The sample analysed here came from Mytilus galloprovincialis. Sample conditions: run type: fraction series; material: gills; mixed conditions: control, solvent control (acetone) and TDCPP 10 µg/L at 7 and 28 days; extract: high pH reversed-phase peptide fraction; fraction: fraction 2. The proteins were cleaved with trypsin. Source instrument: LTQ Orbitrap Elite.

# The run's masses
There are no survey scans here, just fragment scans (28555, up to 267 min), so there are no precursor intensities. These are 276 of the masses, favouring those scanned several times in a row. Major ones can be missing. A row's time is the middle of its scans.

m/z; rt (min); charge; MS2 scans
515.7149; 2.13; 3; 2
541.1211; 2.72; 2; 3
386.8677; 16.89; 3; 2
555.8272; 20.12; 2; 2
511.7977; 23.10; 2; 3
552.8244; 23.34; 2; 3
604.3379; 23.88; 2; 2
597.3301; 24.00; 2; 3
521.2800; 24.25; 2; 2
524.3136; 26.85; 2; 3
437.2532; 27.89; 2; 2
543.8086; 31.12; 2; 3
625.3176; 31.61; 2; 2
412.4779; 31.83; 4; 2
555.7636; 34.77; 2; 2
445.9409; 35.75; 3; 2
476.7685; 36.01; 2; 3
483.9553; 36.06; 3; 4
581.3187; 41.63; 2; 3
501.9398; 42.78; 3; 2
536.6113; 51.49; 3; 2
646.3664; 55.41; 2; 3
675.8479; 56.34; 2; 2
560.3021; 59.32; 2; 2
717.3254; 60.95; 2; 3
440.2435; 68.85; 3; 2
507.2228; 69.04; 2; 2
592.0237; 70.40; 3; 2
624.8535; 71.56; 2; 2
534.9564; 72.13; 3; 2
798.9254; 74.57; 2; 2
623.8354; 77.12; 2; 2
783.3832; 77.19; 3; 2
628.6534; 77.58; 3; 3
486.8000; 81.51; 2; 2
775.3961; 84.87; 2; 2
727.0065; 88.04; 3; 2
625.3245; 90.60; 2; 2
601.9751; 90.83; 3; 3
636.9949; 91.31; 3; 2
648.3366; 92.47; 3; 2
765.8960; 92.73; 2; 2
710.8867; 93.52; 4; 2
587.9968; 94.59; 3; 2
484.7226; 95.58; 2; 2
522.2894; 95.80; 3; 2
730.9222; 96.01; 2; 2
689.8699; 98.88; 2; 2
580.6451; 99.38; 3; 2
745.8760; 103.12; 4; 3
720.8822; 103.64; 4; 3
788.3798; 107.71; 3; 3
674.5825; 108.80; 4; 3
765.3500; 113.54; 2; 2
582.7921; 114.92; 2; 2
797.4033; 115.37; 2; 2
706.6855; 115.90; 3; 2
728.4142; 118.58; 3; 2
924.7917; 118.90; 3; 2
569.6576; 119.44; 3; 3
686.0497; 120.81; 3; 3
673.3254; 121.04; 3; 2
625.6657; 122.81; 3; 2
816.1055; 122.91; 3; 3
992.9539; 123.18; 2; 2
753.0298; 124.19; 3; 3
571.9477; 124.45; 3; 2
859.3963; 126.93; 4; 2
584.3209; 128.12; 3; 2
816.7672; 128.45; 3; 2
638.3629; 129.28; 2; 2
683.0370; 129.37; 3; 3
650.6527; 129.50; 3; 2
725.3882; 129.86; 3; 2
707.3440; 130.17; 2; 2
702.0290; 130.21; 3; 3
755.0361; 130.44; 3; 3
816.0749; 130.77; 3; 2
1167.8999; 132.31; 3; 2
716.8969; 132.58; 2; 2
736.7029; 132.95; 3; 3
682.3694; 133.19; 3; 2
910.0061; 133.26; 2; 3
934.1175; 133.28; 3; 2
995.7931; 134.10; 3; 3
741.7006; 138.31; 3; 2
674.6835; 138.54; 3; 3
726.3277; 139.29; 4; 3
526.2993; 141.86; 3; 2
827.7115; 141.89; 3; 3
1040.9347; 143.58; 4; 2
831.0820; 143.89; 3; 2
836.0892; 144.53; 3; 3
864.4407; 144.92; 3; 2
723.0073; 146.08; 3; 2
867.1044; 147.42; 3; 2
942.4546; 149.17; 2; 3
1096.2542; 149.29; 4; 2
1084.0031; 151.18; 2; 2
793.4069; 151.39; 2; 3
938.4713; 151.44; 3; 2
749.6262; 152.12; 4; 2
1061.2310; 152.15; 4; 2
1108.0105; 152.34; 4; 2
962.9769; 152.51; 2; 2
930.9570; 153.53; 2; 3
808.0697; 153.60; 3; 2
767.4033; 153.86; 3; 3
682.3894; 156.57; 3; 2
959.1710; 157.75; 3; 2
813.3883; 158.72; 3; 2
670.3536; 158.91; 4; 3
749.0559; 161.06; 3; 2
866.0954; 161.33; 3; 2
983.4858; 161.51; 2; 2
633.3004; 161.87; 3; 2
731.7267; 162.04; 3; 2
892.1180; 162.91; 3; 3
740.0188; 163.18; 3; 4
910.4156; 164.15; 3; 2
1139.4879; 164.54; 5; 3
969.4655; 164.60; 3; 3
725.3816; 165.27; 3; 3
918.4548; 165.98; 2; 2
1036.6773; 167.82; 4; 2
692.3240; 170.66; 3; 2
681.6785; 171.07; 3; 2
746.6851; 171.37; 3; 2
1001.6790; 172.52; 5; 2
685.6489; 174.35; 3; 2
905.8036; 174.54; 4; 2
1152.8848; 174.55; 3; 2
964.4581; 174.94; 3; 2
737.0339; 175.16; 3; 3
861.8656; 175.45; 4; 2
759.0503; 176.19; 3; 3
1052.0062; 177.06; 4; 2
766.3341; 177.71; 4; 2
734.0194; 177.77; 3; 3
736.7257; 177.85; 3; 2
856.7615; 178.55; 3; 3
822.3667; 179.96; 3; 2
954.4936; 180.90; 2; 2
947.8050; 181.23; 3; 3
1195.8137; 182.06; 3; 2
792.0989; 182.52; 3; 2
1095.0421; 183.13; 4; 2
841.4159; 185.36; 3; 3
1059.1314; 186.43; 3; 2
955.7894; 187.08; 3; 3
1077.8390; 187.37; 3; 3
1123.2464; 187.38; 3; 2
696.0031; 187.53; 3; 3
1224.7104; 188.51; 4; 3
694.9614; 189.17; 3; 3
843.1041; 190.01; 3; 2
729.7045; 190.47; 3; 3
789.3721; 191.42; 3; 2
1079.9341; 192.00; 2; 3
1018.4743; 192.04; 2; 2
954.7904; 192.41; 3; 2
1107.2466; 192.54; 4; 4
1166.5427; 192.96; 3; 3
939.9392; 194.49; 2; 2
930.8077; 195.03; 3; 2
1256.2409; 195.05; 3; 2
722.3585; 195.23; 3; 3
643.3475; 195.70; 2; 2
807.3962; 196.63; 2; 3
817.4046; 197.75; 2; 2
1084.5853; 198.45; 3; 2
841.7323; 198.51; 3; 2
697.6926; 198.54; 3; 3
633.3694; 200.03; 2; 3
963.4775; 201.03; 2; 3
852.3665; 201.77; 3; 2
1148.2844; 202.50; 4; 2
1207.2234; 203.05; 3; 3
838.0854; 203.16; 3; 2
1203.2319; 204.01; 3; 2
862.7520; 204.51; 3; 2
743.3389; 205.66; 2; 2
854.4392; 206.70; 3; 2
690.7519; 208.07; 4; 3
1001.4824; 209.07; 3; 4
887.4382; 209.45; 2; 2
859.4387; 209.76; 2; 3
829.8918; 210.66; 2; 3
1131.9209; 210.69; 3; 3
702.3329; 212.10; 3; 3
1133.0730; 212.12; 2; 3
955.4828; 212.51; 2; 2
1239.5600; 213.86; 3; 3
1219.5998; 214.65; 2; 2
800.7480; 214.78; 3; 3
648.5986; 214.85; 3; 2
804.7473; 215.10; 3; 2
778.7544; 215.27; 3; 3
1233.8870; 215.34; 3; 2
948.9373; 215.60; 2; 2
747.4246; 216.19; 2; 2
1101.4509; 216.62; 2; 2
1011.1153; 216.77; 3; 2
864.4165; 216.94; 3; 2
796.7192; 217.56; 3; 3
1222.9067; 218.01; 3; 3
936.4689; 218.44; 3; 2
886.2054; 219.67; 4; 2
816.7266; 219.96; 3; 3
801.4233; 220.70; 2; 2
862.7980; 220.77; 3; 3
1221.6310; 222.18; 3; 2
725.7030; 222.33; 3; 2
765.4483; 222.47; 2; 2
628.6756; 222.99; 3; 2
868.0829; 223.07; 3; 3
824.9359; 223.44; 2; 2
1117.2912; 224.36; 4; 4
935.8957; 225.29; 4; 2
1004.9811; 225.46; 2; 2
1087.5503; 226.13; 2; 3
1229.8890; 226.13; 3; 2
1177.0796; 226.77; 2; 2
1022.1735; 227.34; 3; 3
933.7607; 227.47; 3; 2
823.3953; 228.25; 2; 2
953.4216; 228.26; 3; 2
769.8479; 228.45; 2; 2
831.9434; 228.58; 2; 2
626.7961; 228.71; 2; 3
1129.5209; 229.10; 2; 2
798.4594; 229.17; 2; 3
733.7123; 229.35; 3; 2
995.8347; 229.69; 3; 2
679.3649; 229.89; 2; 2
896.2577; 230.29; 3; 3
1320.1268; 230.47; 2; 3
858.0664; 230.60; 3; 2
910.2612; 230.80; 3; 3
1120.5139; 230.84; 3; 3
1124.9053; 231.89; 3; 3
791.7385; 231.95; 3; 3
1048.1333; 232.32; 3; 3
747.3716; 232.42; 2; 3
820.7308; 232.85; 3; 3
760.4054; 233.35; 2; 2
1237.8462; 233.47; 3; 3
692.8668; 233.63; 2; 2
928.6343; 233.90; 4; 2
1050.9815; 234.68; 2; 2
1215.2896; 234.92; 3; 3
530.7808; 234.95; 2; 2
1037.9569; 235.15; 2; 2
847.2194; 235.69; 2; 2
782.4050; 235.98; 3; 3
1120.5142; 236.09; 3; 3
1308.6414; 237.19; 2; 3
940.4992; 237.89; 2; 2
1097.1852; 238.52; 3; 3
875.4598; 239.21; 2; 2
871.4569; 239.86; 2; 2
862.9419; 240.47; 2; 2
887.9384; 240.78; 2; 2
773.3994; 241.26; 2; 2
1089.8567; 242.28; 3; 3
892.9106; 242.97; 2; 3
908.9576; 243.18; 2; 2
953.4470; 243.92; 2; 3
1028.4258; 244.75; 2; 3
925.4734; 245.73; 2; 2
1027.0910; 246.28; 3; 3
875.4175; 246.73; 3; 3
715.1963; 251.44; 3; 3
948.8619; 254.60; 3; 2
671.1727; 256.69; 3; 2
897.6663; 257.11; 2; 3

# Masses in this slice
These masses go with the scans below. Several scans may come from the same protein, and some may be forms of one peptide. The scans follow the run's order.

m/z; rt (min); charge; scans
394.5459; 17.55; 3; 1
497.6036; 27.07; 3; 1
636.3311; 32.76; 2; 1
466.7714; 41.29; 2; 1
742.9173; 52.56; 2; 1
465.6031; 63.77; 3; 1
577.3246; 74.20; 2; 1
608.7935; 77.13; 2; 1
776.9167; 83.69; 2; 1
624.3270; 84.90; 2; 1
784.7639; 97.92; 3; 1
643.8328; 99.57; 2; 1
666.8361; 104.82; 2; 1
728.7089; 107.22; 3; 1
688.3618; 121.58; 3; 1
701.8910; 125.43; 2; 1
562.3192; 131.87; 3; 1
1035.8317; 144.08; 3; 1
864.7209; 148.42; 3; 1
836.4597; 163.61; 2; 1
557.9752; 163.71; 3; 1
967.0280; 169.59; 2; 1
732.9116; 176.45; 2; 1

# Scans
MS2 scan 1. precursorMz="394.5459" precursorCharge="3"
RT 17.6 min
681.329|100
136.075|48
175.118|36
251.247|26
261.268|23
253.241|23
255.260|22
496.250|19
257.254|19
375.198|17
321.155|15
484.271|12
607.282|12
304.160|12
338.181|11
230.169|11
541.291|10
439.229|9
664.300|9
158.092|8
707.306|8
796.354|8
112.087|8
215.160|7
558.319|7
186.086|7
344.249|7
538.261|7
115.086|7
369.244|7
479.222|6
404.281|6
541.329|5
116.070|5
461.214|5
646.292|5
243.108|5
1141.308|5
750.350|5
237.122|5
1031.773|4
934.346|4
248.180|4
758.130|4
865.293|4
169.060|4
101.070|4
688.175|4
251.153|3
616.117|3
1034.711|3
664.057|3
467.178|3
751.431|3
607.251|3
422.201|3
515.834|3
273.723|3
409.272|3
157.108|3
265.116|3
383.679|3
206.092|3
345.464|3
Labelled peaks: 175.12 y1, 338.18 y2, 439.23 y3, 496.25 y4, 681.33 y6, 796.35 y7, 251.15 b2(2+), 558.32 b3, 157.11 y1-H2O, 158.09 y1-NH3, 321.16 y2-NH3, 422.20 y3-NH3, 479.22 y4-NH3, 607.28 y5-NH3, 664.30 y6-NH3, 484.27 b2-NH3, 541.29 b3-NH3, 186.09 GQ internal, 237.12 TY-CO internal, 243.11 GQG internal, 265.12 TY internal, 101.07 immonium Q, 112.09 immonium R-NH3, 136.08 immonium Y, 230.17 tag ion
Proposed peptide: (+229.16)-RN(+0.98)GQGTYR (99%)
Source protein: Radial spoke head 1 homolog (MGAL_10B001811, A0A8B6D4J4)

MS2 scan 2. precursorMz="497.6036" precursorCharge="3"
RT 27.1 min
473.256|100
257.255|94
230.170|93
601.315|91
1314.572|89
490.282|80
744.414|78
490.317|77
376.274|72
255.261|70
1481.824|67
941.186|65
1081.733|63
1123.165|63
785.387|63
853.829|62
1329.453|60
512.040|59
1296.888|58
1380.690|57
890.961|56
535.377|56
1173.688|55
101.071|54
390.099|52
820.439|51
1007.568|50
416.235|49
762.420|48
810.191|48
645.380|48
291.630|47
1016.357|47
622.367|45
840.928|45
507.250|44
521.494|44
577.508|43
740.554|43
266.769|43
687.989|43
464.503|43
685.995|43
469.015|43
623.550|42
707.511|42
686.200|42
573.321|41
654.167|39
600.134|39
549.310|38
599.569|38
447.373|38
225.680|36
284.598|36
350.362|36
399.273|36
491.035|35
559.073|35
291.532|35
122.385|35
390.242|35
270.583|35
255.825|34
Labelled peaks: 376.27 y1, 490.32 y2, 762.42 y5, 416.24 b2, 473.26 b3, 601.32 b4, 744.41 y5-H2O, 573.32 a4, 101.07 immonium Q, 230.17 tag ion
Proposed peptide: (+229.16)-EGGQQGNTNK(+229.16) (98%)
Source protein: Profilin (MGAL_10B041021, A0A8B6FT25)

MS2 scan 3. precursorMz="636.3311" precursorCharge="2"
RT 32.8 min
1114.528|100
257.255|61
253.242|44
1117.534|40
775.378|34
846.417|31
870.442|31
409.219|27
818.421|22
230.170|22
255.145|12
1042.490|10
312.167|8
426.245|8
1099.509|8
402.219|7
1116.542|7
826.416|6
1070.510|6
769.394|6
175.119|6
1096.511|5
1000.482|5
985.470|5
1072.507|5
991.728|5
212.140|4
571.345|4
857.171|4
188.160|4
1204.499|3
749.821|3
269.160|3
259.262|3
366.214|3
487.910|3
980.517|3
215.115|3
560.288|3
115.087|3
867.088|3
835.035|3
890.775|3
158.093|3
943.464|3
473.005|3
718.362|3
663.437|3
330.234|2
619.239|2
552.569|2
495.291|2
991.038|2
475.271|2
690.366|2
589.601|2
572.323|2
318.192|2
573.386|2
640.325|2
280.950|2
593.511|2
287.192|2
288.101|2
Labelled peaks: 175.12 y1, 426.25 y4, 769.39 y9, 870.44 y10, 985.47 y11, 287.19 b1, 402.22 b2, 560.29 b4, 718.36 b6, 775.38 b7, 846.42 b8, 943.46 b9, 1000.48 b10, 158.09 y1-NH3, 255.15 y2-NH3, 312.17 y3-NH3, 409.22 y4-NH3, 475.27 a3, 690.37 a6, 818.42 a8, 230.17 tag ion
Proposed peptide: (+229.16)-GDTGGTGAPGPR (75%); or something unlisted (25%)

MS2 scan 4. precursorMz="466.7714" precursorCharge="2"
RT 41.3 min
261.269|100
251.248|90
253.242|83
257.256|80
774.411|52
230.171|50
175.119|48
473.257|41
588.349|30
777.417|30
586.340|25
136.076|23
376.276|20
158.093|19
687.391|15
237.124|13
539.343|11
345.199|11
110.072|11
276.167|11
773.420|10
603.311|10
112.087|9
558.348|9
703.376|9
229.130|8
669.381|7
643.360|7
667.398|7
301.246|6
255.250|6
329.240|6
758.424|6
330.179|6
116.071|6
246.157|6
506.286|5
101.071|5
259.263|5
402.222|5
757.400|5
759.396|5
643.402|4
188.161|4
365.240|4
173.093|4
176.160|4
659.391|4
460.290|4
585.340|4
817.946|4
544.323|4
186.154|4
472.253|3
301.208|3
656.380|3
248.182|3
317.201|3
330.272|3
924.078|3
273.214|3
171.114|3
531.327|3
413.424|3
Labelled peaks: 175.12 y1, 246.16 y2, 460.29 y4, 531.33 y5, 588.35 y6, 345.20 b1, 402.22 b2, 473.26 b3, 586.34 b4, 687.39 b5, 758.42 b6, 158.09 y1-NH3, 229.13 y2-NH3, 330.18 y3-NH3, 669.38 b5-H2O, 317.20 a1, 558.35 a4, 659.39 a5, 112.09 immonium R-NH3, 230.17 tag ion
Proposed peptide: (+229.16)-DGALTAR (90%)
Source protein: NF-kappa-B inhibitor zeta (MGAL_10B036012, A0A8B6CK78)

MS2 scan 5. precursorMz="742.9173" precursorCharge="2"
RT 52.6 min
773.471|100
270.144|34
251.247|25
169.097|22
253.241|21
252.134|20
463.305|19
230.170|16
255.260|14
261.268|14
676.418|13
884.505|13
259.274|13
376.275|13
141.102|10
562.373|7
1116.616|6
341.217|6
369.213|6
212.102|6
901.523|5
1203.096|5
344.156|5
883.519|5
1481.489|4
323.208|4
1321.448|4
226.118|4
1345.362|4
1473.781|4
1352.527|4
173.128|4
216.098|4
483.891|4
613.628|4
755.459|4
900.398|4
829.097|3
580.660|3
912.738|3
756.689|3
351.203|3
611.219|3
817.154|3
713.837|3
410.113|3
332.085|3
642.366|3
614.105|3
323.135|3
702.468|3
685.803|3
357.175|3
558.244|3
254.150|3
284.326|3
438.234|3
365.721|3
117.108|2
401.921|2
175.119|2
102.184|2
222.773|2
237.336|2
Labelled peaks: 376.28 y1, 463.31 y2, 562.37 y3, 676.42 y4, 773.47 y5, 901.52 y6, 1116.62 y8, 169.10 b2, 270.14 b3, 369.21 b4, 755.46 y5-H2O, 883.52 y6-H2O, 884.51 y6-NH3, 252.13 b3-H2O, 351.20 b4-H2O, 438.23 b5-H2O, 141.10 a2, 341.22 a4, 212.10 PN internal, 216.10 SQ internal, 226.12 QP internal, 344.16 SQQ internal, 230.17 tag ion
Proposed peptide: PATVSQQPNVSK(+229.16) (99%)
Source protein: Uncharacterized protein (MGAL_10B044163, A0A8B6CM42)

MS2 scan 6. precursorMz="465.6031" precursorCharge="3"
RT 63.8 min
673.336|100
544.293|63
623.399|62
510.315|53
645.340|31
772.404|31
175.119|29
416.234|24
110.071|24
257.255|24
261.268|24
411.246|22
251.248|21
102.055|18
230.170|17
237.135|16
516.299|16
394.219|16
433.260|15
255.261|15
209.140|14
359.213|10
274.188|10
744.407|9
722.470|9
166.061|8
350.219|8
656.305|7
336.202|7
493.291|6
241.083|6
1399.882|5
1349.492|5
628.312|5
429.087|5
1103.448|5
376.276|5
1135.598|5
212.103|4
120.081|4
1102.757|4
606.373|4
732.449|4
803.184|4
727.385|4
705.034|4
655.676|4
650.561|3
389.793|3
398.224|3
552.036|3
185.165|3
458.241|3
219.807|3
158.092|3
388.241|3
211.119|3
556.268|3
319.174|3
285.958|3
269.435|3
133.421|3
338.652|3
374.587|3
Labelled peaks: 175.12 y1, 274.19 y2, 411.25 y3, 510.32 y4, 623.40 y5, 722.47 y6, 359.21 b1, 416.23 b2, 544.29 b3, 673.34 b4, 772.40 b5, 158.09 y1-NH3, 394.22 y3-NH3, 493.29 y4-NH3, 606.37 y5-NH3, 398.22 b2-H2O, 656.31 b4-NH3, 388.24 a2, 516.30 a3, 645.34 a4, 744.41 a5, 209.14 VH-CO internal, 237.14 VH internal, 336.20 VHV internal, 350.22 IVH internal, 102.06 immonium E, 110.07 immonium H, 230.17 tag ion
Proposed peptide: (+229.16)-EGQEVIVHVR (99%)
Source protein: Hint domain-containing protein (MGAL_10B072458, A0A8B6HLF2)

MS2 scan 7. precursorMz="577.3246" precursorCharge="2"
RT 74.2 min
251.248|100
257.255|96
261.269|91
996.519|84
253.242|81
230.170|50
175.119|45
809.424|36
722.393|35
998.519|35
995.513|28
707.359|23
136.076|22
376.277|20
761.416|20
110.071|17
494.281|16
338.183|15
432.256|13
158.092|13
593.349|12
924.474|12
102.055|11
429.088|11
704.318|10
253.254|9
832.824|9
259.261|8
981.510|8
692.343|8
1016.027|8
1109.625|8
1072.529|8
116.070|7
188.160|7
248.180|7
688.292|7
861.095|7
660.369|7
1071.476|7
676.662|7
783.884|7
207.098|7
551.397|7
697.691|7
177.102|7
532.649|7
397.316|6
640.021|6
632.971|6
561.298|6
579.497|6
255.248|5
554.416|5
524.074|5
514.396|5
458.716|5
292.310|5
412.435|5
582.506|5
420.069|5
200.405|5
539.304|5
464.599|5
Labelled peaks: 175.12 y1, 432.26 y4, 561.30 y5, 660.37 y6, 761.42 y7, 494.28 b2, 593.35 b3, 722.39 b4, 809.42 b5, 158.09 y1-NH3, 102.06 immonium E, 136.08 immonium Y, 230.17 tag ion
Proposed peptide: (+229.16)-YTVESVAR (99%)
Source protein: protein-tyrosine-phosphatase (MGAL_10B073962, A0A8B6CWI5)

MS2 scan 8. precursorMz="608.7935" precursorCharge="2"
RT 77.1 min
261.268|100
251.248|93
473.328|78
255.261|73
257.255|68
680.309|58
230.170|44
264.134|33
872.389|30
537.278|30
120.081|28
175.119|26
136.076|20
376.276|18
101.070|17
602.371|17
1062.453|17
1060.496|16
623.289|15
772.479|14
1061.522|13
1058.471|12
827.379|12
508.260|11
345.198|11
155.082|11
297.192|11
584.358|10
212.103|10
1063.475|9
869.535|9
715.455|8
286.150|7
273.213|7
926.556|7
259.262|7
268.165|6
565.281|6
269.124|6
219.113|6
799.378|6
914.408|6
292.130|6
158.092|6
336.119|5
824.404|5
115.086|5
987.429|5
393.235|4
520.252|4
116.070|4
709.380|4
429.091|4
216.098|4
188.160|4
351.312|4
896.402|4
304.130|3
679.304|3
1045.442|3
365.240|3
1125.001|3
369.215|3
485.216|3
Labelled peaks: 175.12 y1, 537.28 y4, 872.39 y7, 345.20 b1, 508.26 b2, 565.28 b3, 680.31 b4, 827.38 b5, 914.41 b6, 158.09 y1-NH3, 286.15 y2-NH3, 520.25 y4-NH3, 896.40 b6-H2O, 799.38 a5, 336.12 YGD internal, 101.07 immonium Q, 120.08 immonium F, 136.08 immonium Y, 230.17 tag ion
Proposed peptide: (+229.16)-DYGDFSQR (95%)
Source protein: Uncharacterized protein (MGAL_10B061738, A0A8B6E7X8)

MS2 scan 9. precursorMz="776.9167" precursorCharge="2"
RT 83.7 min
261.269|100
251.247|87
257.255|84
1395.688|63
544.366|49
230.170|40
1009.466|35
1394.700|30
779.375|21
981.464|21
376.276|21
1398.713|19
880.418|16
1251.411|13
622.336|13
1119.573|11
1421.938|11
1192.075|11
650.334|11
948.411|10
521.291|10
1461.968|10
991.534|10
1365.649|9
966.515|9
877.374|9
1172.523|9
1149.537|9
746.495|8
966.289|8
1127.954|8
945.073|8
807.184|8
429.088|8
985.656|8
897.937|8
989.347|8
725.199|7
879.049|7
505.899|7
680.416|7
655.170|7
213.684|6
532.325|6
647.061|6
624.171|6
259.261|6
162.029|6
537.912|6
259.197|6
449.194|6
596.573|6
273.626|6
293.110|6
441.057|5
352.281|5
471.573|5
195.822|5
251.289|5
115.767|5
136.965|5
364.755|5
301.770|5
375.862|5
Labelled peaks: 376.28 y1, 544.37 y3, 1119.57 y8, 521.29 b3, 650.33 b4, 779.38 b5, 880.42 b6, 1009.47 b7, 259.20 a1, 622.34 a4, 230.17 tag ion
Proposed peptide: (+229.16)-GFSEETEPAK(+229.16) (99%)
Source protein: NF-kappa-B inhibitor zeta (MGAL_10B036012, A0A8B6CK78)

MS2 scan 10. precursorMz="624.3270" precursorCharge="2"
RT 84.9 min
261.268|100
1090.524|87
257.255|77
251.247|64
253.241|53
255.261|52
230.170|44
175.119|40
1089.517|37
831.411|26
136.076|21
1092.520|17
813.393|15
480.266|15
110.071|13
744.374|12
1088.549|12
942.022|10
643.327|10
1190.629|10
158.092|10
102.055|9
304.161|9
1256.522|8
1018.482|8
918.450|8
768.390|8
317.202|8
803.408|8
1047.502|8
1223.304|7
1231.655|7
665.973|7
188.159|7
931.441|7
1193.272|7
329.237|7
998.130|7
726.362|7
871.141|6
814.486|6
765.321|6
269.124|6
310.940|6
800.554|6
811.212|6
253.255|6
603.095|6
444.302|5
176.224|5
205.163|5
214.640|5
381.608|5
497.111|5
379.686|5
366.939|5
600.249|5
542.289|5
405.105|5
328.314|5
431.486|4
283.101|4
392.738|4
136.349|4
Labelled peaks: 175.12 y1, 304.16 y2, 768.39 y6, 931.44 y7, 317.20 b1, 480.27 b2, 643.33 b3, 744.37 b4, 831.41 b5, 158.09 y1-NH3, 726.36 b4-H2O, 813.39 b5-H2O, 803.41 a5, 102.06 immonium E, 136.08 immonium Y, 230.17 tag ion
Proposed peptide: (+229.16)-SYYTSLER (95%)
Source protein: a variant or close relative of OTU domain-containing protein (MGAL_10B074117, A0A8B6BU82)

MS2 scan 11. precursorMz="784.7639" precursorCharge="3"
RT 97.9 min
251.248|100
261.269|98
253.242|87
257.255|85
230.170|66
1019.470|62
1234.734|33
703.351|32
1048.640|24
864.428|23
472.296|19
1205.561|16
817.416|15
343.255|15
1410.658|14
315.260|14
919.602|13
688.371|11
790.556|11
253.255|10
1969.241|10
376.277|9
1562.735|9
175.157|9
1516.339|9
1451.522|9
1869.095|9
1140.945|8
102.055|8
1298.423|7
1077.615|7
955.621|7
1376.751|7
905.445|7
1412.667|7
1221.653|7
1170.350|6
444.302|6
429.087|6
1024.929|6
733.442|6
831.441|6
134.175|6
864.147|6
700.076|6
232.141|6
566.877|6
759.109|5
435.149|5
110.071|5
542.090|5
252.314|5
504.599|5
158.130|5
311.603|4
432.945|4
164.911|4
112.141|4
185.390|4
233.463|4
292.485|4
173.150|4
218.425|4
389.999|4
Labelled peaks: 376.28 y1, 790.56 y3, 919.60 y4, 1048.64 y5, 1234.73 y7, 343.26 b1, 472.30 b2, 688.37 b4, 817.42 b5, 1019.47 b7, 1205.56 b9, 1562.74 b12, 315.26 a1, 444.30 a2, 102.06 immonium E, 230.17 tag ion
Proposed peptide: (+229.16)-LESEESDVSVEEGK(+229.16)K(+229.16) (99%)
Source protein: ATP-dependent DNA helicase 2 subunit 2 (MGAL_10B049555, A0A8B6GM94)

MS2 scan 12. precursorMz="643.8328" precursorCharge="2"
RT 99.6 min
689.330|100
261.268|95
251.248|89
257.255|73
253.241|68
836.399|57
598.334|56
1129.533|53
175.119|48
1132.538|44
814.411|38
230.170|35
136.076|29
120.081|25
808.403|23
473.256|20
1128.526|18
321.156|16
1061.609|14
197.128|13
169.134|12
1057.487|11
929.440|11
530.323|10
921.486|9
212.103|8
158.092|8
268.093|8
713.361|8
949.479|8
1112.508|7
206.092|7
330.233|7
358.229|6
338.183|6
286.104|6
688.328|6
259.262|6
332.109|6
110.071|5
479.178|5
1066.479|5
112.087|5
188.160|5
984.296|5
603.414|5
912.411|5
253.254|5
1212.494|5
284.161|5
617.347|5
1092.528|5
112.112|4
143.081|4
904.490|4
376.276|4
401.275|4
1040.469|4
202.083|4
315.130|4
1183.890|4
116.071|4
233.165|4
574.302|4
Labelled peaks: 175.12 y1, 338.18 y2, 598.33 y4, 713.36 y5, 814.41 y6, 929.44 y7, 358.23 b1, 473.26 b2, 574.30 b3, 689.33 b4, 836.40 b5, 949.48 b6, 158.09 y1-NH3, 321.16 y2-NH3, 912.41 y7-NH3, 330.23 a1, 808.40 a5, 921.49 a6, 332.11 DTD internal, 479.18 DTDF internal, 112.09 immonium R-NH3, 120.08 immonium F, 136.08 immonium Y, 230.17 tag ion
Proposed peptide: (+229.16)-QDTDFIYR (99%)
Source protein: protein-tyrosine-phosphatase (MGAL_10B073962, A0A8B6CWI5)

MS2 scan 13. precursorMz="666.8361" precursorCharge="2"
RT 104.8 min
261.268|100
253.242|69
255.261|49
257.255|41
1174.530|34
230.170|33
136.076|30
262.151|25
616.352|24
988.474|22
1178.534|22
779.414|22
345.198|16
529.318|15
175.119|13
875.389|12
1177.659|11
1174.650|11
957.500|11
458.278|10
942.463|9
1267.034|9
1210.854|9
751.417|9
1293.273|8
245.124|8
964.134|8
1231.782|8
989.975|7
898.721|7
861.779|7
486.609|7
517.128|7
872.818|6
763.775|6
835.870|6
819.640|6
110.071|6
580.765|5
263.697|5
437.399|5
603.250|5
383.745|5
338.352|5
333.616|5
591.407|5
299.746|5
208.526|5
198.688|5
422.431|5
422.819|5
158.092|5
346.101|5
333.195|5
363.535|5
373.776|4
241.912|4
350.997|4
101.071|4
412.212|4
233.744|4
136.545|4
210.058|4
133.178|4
Labelled peaks: 175.12 y1, 262.15 y2, 875.39 y7, 988.47 y8, 345.20 b1, 458.28 b2, 529.32 b3, 616.35 b4, 779.41 b5, 158.09 y1-NH3, 245.12 y2-NH3, 751.42 a5, 136.08 immonium Y, 230.17 tag ion
Proposed peptide: (+229.16)-DLASYYESR (98%)
Source protein: DOCKER domain-containing protein (MGAL_10B044693, A0A8B6F234)

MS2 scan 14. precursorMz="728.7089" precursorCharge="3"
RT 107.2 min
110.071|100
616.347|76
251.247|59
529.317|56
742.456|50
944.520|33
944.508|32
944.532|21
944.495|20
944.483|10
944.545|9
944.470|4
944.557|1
Labelled peaks: 742.46 y7, 944.52 y9, 529.32 b3, 616.35 b4, 110.07 immonium H
Proposed peptide: (+229.16)-VAESHDADSVSDVLVGQAR (60%); or something unlisted (40%)
Source protein: Intraflagellar transport protein 172 (MGAL_10B000376, A0A8B6GRL5), if the peptide is right

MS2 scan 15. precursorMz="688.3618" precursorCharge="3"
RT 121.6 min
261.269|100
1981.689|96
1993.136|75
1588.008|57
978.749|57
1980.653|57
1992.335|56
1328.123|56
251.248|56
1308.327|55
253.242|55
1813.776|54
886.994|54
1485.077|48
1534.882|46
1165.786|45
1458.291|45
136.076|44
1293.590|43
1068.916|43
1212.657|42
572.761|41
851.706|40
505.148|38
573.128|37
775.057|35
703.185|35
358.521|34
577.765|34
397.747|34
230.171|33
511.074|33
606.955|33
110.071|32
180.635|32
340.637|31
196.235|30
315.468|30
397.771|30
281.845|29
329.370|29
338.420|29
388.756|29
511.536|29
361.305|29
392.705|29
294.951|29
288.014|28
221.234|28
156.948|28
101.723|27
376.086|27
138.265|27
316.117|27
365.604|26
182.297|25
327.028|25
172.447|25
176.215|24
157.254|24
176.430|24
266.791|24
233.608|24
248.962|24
Labelled peaks: none made
Proposed peptide: no confident match

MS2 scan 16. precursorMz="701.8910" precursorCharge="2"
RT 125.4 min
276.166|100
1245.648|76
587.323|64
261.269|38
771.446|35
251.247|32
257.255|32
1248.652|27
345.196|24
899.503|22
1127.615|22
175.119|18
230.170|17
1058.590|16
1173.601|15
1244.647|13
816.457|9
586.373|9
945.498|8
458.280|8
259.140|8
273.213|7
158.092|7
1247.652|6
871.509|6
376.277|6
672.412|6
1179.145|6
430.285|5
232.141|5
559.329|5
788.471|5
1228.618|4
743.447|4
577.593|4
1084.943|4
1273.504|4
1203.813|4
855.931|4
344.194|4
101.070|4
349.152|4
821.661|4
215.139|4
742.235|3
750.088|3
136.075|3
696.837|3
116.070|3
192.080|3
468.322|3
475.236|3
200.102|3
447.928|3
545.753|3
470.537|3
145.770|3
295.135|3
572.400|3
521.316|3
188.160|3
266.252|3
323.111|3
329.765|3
Labelled peaks: 175.12 y1, 276.17 y2, 816.46 y7, 945.50 y8, 1058.59 y9, 345.20 b1, 458.28 b2, 587.32 b3, 771.45 b5, 899.50 b6, 1127.62 b8, 158.09 y1-NH3, 259.14 y2-NH3, 430.29 a2, 559.33 a3, 743.45 a5, 871.51 a6, 200.10 AQ internal, 101.07 immonium Q, 230.17 tag ion
Proposed peptide: (+229.16)-DLEIAQLDTR (99%)
Source protein: Sarcolemmal membrane-associated protein (MGAL_10B075271, A0A8B6FWP6)

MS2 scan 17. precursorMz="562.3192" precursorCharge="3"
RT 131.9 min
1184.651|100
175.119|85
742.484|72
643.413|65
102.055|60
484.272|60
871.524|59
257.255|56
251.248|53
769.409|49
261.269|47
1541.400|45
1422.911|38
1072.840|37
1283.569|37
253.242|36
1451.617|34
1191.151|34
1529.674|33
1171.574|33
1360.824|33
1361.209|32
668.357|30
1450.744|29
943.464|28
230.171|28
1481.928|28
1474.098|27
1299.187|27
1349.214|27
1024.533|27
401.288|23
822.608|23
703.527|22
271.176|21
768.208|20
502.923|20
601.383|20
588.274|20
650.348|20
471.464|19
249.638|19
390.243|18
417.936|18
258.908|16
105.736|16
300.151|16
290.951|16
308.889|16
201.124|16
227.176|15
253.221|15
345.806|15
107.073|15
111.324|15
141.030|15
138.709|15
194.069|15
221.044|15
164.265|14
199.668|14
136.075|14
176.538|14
Labelled peaks: 175.12 y1, 401.29 y3, 643.41 y5, 742.48 y6, 871.52 y7, 1184.65 y10, 650.35 y11(2+), 943.46 b6, 1171.57 b8, 271.18 y2-NH3, 484.27 b2-NH3, 668.36 b4-NH3, 1024.53 b7-H2O, 102.06 immonium E, 230.17 tag ion
Proposed peptide: (+229.16)-RDPSEEVEILLR (99%)
Source protein: Ribosomal protein S6 kinase (MGAL_10B027742, A0A8B6C8G8)

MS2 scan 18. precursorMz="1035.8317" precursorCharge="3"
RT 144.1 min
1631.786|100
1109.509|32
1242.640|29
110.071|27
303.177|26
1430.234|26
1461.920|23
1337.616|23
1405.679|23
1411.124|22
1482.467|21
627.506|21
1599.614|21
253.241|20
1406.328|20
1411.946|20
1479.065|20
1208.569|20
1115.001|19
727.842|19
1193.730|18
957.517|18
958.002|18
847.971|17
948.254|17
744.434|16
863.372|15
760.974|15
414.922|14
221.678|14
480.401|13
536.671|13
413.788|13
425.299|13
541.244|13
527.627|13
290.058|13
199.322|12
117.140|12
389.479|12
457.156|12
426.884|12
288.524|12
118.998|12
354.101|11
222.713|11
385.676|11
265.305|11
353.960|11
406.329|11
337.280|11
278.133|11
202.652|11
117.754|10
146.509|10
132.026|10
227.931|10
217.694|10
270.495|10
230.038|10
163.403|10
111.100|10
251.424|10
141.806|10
Labelled peaks: 303.18 y2, 957.52 y8, 1242.64 y11, 1405.68 y12, 1631.79 y14, 1109.51 b8, 1208.57 b9, 1337.62 b10, 110.07 immonium H
Proposed peptide: (+229.16)-EFAC(+57.02)N(+0.98)GTVVEHPEYGEVIQLQGDQR (60%); or something unlisted (40%)
Source protein: Translation initiation factor 1 (MGAL_10B017750, A0A8B6D593), if the peptide is right

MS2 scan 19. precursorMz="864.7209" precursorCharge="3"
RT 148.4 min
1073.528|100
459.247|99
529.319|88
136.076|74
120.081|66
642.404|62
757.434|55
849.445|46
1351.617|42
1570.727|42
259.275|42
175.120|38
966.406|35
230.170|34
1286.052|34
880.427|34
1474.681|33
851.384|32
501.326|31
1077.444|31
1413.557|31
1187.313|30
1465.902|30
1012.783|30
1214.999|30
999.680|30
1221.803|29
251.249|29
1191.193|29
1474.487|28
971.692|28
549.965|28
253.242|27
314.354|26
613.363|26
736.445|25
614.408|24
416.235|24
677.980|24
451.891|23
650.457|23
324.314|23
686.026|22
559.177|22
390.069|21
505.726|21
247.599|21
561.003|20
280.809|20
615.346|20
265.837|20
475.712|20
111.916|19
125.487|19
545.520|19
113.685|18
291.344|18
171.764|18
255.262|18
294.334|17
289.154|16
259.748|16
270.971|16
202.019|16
Labelled peaks: 175.12 y1, 459.25 y3, 851.38 y6, 966.41 y7, 416.24 b2, 529.32 b3, 642.40 b4, 757.43 b5, 1073.53 b9, 1351.62 b11, 1077.44 y8-NH3, 501.33 a3, 614.41 a4, 120.08 immonium F, 136.08 immonium Y, 230.17 tag ion
Proposed peptide: (+229.16)-EGLIN(+0.98)GGSDYDFQDNYDHFR (99%)
Source protein: DnaJ homolog subfamily B member 6 (MGAL_10B043089, A0A8B6E247)

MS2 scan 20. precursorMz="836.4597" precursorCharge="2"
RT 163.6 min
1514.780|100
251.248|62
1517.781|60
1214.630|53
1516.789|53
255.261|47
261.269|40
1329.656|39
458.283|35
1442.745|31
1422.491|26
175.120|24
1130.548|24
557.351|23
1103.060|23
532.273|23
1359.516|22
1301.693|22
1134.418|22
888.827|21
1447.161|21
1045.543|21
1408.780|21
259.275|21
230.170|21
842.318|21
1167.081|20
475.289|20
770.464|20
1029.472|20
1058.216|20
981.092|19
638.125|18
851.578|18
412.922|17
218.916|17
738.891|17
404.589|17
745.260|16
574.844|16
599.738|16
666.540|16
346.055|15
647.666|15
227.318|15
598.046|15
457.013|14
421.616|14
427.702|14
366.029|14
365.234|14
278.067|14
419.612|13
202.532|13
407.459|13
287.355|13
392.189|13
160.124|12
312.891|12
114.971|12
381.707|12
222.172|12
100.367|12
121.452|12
Labelled peaks: 175.12 y1, 532.27 y4, 1214.63 y10, 1329.66 y11, 458.28 b2, 557.35 b3, 770.46 b5, 230.17 tag ion
Proposed peptide: (+229.16)-LDVVNLQEELDR (90%)
Source protein: Dynein light intermediate chain, axonemal (MGAL_10B056931, A0A8B6HSL7)

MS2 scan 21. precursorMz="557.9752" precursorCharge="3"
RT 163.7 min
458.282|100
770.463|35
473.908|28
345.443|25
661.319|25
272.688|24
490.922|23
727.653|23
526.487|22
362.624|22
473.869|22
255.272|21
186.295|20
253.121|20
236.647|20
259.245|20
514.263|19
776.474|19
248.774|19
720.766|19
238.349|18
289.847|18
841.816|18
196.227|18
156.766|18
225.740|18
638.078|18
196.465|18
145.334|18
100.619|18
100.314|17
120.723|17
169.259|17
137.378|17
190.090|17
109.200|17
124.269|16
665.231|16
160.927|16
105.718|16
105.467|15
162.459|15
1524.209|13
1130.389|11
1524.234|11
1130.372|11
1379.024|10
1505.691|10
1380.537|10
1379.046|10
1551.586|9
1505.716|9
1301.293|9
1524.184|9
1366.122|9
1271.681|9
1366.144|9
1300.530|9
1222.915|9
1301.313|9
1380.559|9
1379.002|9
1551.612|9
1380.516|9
Labelled peaks: 661.32 y5, 458.28 b2, 770.46 b5, 514.26 y4-H2O
Proposed peptide: (+229.16)-LDVVNLQEELDR (90%)
Source protein: Dynein light intermediate chain, axonemal (MGAL_10B056931, A0A8B6HSL7)

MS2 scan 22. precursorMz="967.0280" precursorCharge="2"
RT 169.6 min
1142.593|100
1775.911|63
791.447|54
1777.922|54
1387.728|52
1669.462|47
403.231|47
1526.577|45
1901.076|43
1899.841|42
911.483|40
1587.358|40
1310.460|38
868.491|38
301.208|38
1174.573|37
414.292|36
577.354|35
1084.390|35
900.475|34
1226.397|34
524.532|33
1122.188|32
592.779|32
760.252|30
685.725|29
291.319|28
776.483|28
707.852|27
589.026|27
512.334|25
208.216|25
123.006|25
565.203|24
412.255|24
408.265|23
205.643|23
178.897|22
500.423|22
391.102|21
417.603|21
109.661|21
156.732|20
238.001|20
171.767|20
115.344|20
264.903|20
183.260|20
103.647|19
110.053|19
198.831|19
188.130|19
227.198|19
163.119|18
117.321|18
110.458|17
Labelled peaks: 403.23 y3, 900.48 y8, 1142.59 y10, 301.21 b1, 414.29 b2, 577.35 b3, 791.45 b5
Proposed peptide: (+229.16)-AIYVDLEPSVVDEVR (90%)
Source protein: a variant or close relative of Tubulin alpha chain (MGAL_10B003789, A0A8B6G8A7)

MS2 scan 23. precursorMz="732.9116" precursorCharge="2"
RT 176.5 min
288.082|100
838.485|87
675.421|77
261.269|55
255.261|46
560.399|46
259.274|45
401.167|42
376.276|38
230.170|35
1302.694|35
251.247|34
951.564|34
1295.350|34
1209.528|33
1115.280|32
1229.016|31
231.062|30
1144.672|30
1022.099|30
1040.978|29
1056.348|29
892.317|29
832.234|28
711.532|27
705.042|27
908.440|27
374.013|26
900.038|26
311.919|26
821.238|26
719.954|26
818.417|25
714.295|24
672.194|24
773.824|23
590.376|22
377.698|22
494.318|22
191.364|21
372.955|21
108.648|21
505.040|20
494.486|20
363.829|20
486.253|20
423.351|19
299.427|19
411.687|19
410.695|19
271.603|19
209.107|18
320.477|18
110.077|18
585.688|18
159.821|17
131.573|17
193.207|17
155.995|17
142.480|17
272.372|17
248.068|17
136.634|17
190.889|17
Labelled peaks: 376.28 y1, 560.40 y3, 675.42 y4, 838.49 y5, 951.56 y6, 231.06 b2, 288.08 b3, 401.17 b4, 230.17 tag ion
Proposed peptide: DDGLLLYDAIK(+229.16) (99%)
Source protein: Arachidonate 5-lipoxygenase (MGAL_10B085277, A0A8B6DH95)

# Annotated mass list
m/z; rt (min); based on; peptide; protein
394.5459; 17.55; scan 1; (+229.16)-RN(+0.98)GQGTYR; Radial spoke head 1 homolog (A0A8B6D4J4)
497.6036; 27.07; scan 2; (+229.16)-EGGQQGNTNK(+229.16); Profilin (A0A8B6FT25)
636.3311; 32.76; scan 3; (+229.16)-GDTGGTGAPGPR (uncertain); -
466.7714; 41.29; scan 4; (+229.16)-DGALTAR; NF-kappa-B inhibitor zeta (A0A8B6CK78)
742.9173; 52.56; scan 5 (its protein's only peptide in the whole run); PATVSQQPNVSK(+229.16); Uncharacterized protein (A0A8B6CM42) (rests on one peptide)
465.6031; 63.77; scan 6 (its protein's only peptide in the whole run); (+229.16)-EGQEVIVHVR; Hint domain-containing protein (A0A8B6HLF2) (rests on one peptide)
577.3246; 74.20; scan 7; (+229.16)-YTVESVAR; protein-tyrosine-phosphatase (A0A8B6CWI5)
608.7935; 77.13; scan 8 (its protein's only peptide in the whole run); (+229.16)-DYGDFSQR; Uncharacterized protein (A0A8B6E7X8) (rests on one peptide)
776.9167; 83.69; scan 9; (+229.16)-GFSEETEPAK(+229.16); NF-kappa-B inhibitor zeta (A0A8B6CK78)
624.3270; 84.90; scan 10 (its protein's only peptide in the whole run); (+229.16)-SYYTSLER; a variant or close relative of OTU domain-containing protein (A0A8B6BU82) (rests on one peptide)
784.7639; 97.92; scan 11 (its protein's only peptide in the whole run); (+229.16)-LESEESDVSVEEGK(+229.16)K(+229.16); ATP-dependent DNA helicase 2 subunit 2 (A0A8B6GM94) (rests on one peptide)
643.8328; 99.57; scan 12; (+229.16)-QDTDFIYR; protein-tyrosine-phosphatase (A0A8B6CWI5)
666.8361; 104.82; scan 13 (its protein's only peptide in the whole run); (+229.16)-DLASYYESR; DOCKER domain-containing protein (A0A8B6F234) (rests on one peptide)
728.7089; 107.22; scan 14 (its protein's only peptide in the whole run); (+229.16)-VAESHDADSVSDVLVGQAR (uncertain); Intraflagellar transport protein 172 (A0A8B6GRL5), if the peptide is right (rests on one peptide)
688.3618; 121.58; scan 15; unlabelled; -
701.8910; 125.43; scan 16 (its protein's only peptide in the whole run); (+229.16)-DLEIAQLDTR; Sarcolemmal membrane-associated protein (A0A8B6FWP6) (rests on one peptide)
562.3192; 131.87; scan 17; (+229.16)-RDPSEEVEILLR; Ribosomal protein S6 kinase (A0A8B6C8G8)
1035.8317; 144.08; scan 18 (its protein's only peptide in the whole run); (+229.16)-EFAC(+57.02)N(+0.98)GTVVEHPEYGEVIQLQGDQR (uncertain); Translation initiation factor 1 (A0A8B6D593), if the peptide is right (rests on one peptide)
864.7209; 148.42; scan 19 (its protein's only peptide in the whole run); (+229.16)-EGLIN(+0.98)GGSDYDFQDNYDHFR; DnaJ homolog subfamily B member 6 (A0A8B6E247) (rests on one peptide)
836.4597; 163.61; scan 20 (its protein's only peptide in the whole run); (+229.16)-LDVVNLQEELDR; Dynein light intermediate chain, axonemal (A0A8B6HSL7) (rests on one peptide)
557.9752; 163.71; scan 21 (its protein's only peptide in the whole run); (+229.16)-LDVVNLQEELDR; Dynein light intermediate chain, axonemal (A0A8B6HSL7) (rests on one peptide)
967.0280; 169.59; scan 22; (+229.16)-AIYVDLEPSVVDEVR; a variant or close relative of Tubulin alpha chain (A0A8B6G8A7)
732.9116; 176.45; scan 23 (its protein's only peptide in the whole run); DDGLLLYDAIK(+229.16); Arachidonate 5-lipoxygenase (A0A8B6DH95) (rests on one peptide)

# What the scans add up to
- Scans 4 and 9: 2 peptides of NF-kappa-B inhibitor zeta (MGAL_10B036012, A0A8B6CK78). These scans cover residues 198-204 and 238-247 of its 894 residues.
- Scans 7 and 12: 2 peptides of protein-tyrosine-phosphatase (MGAL_10B073962, A0A8B6CWI5). These scans cover residues 310-317 and 468-475 of its 519 residues.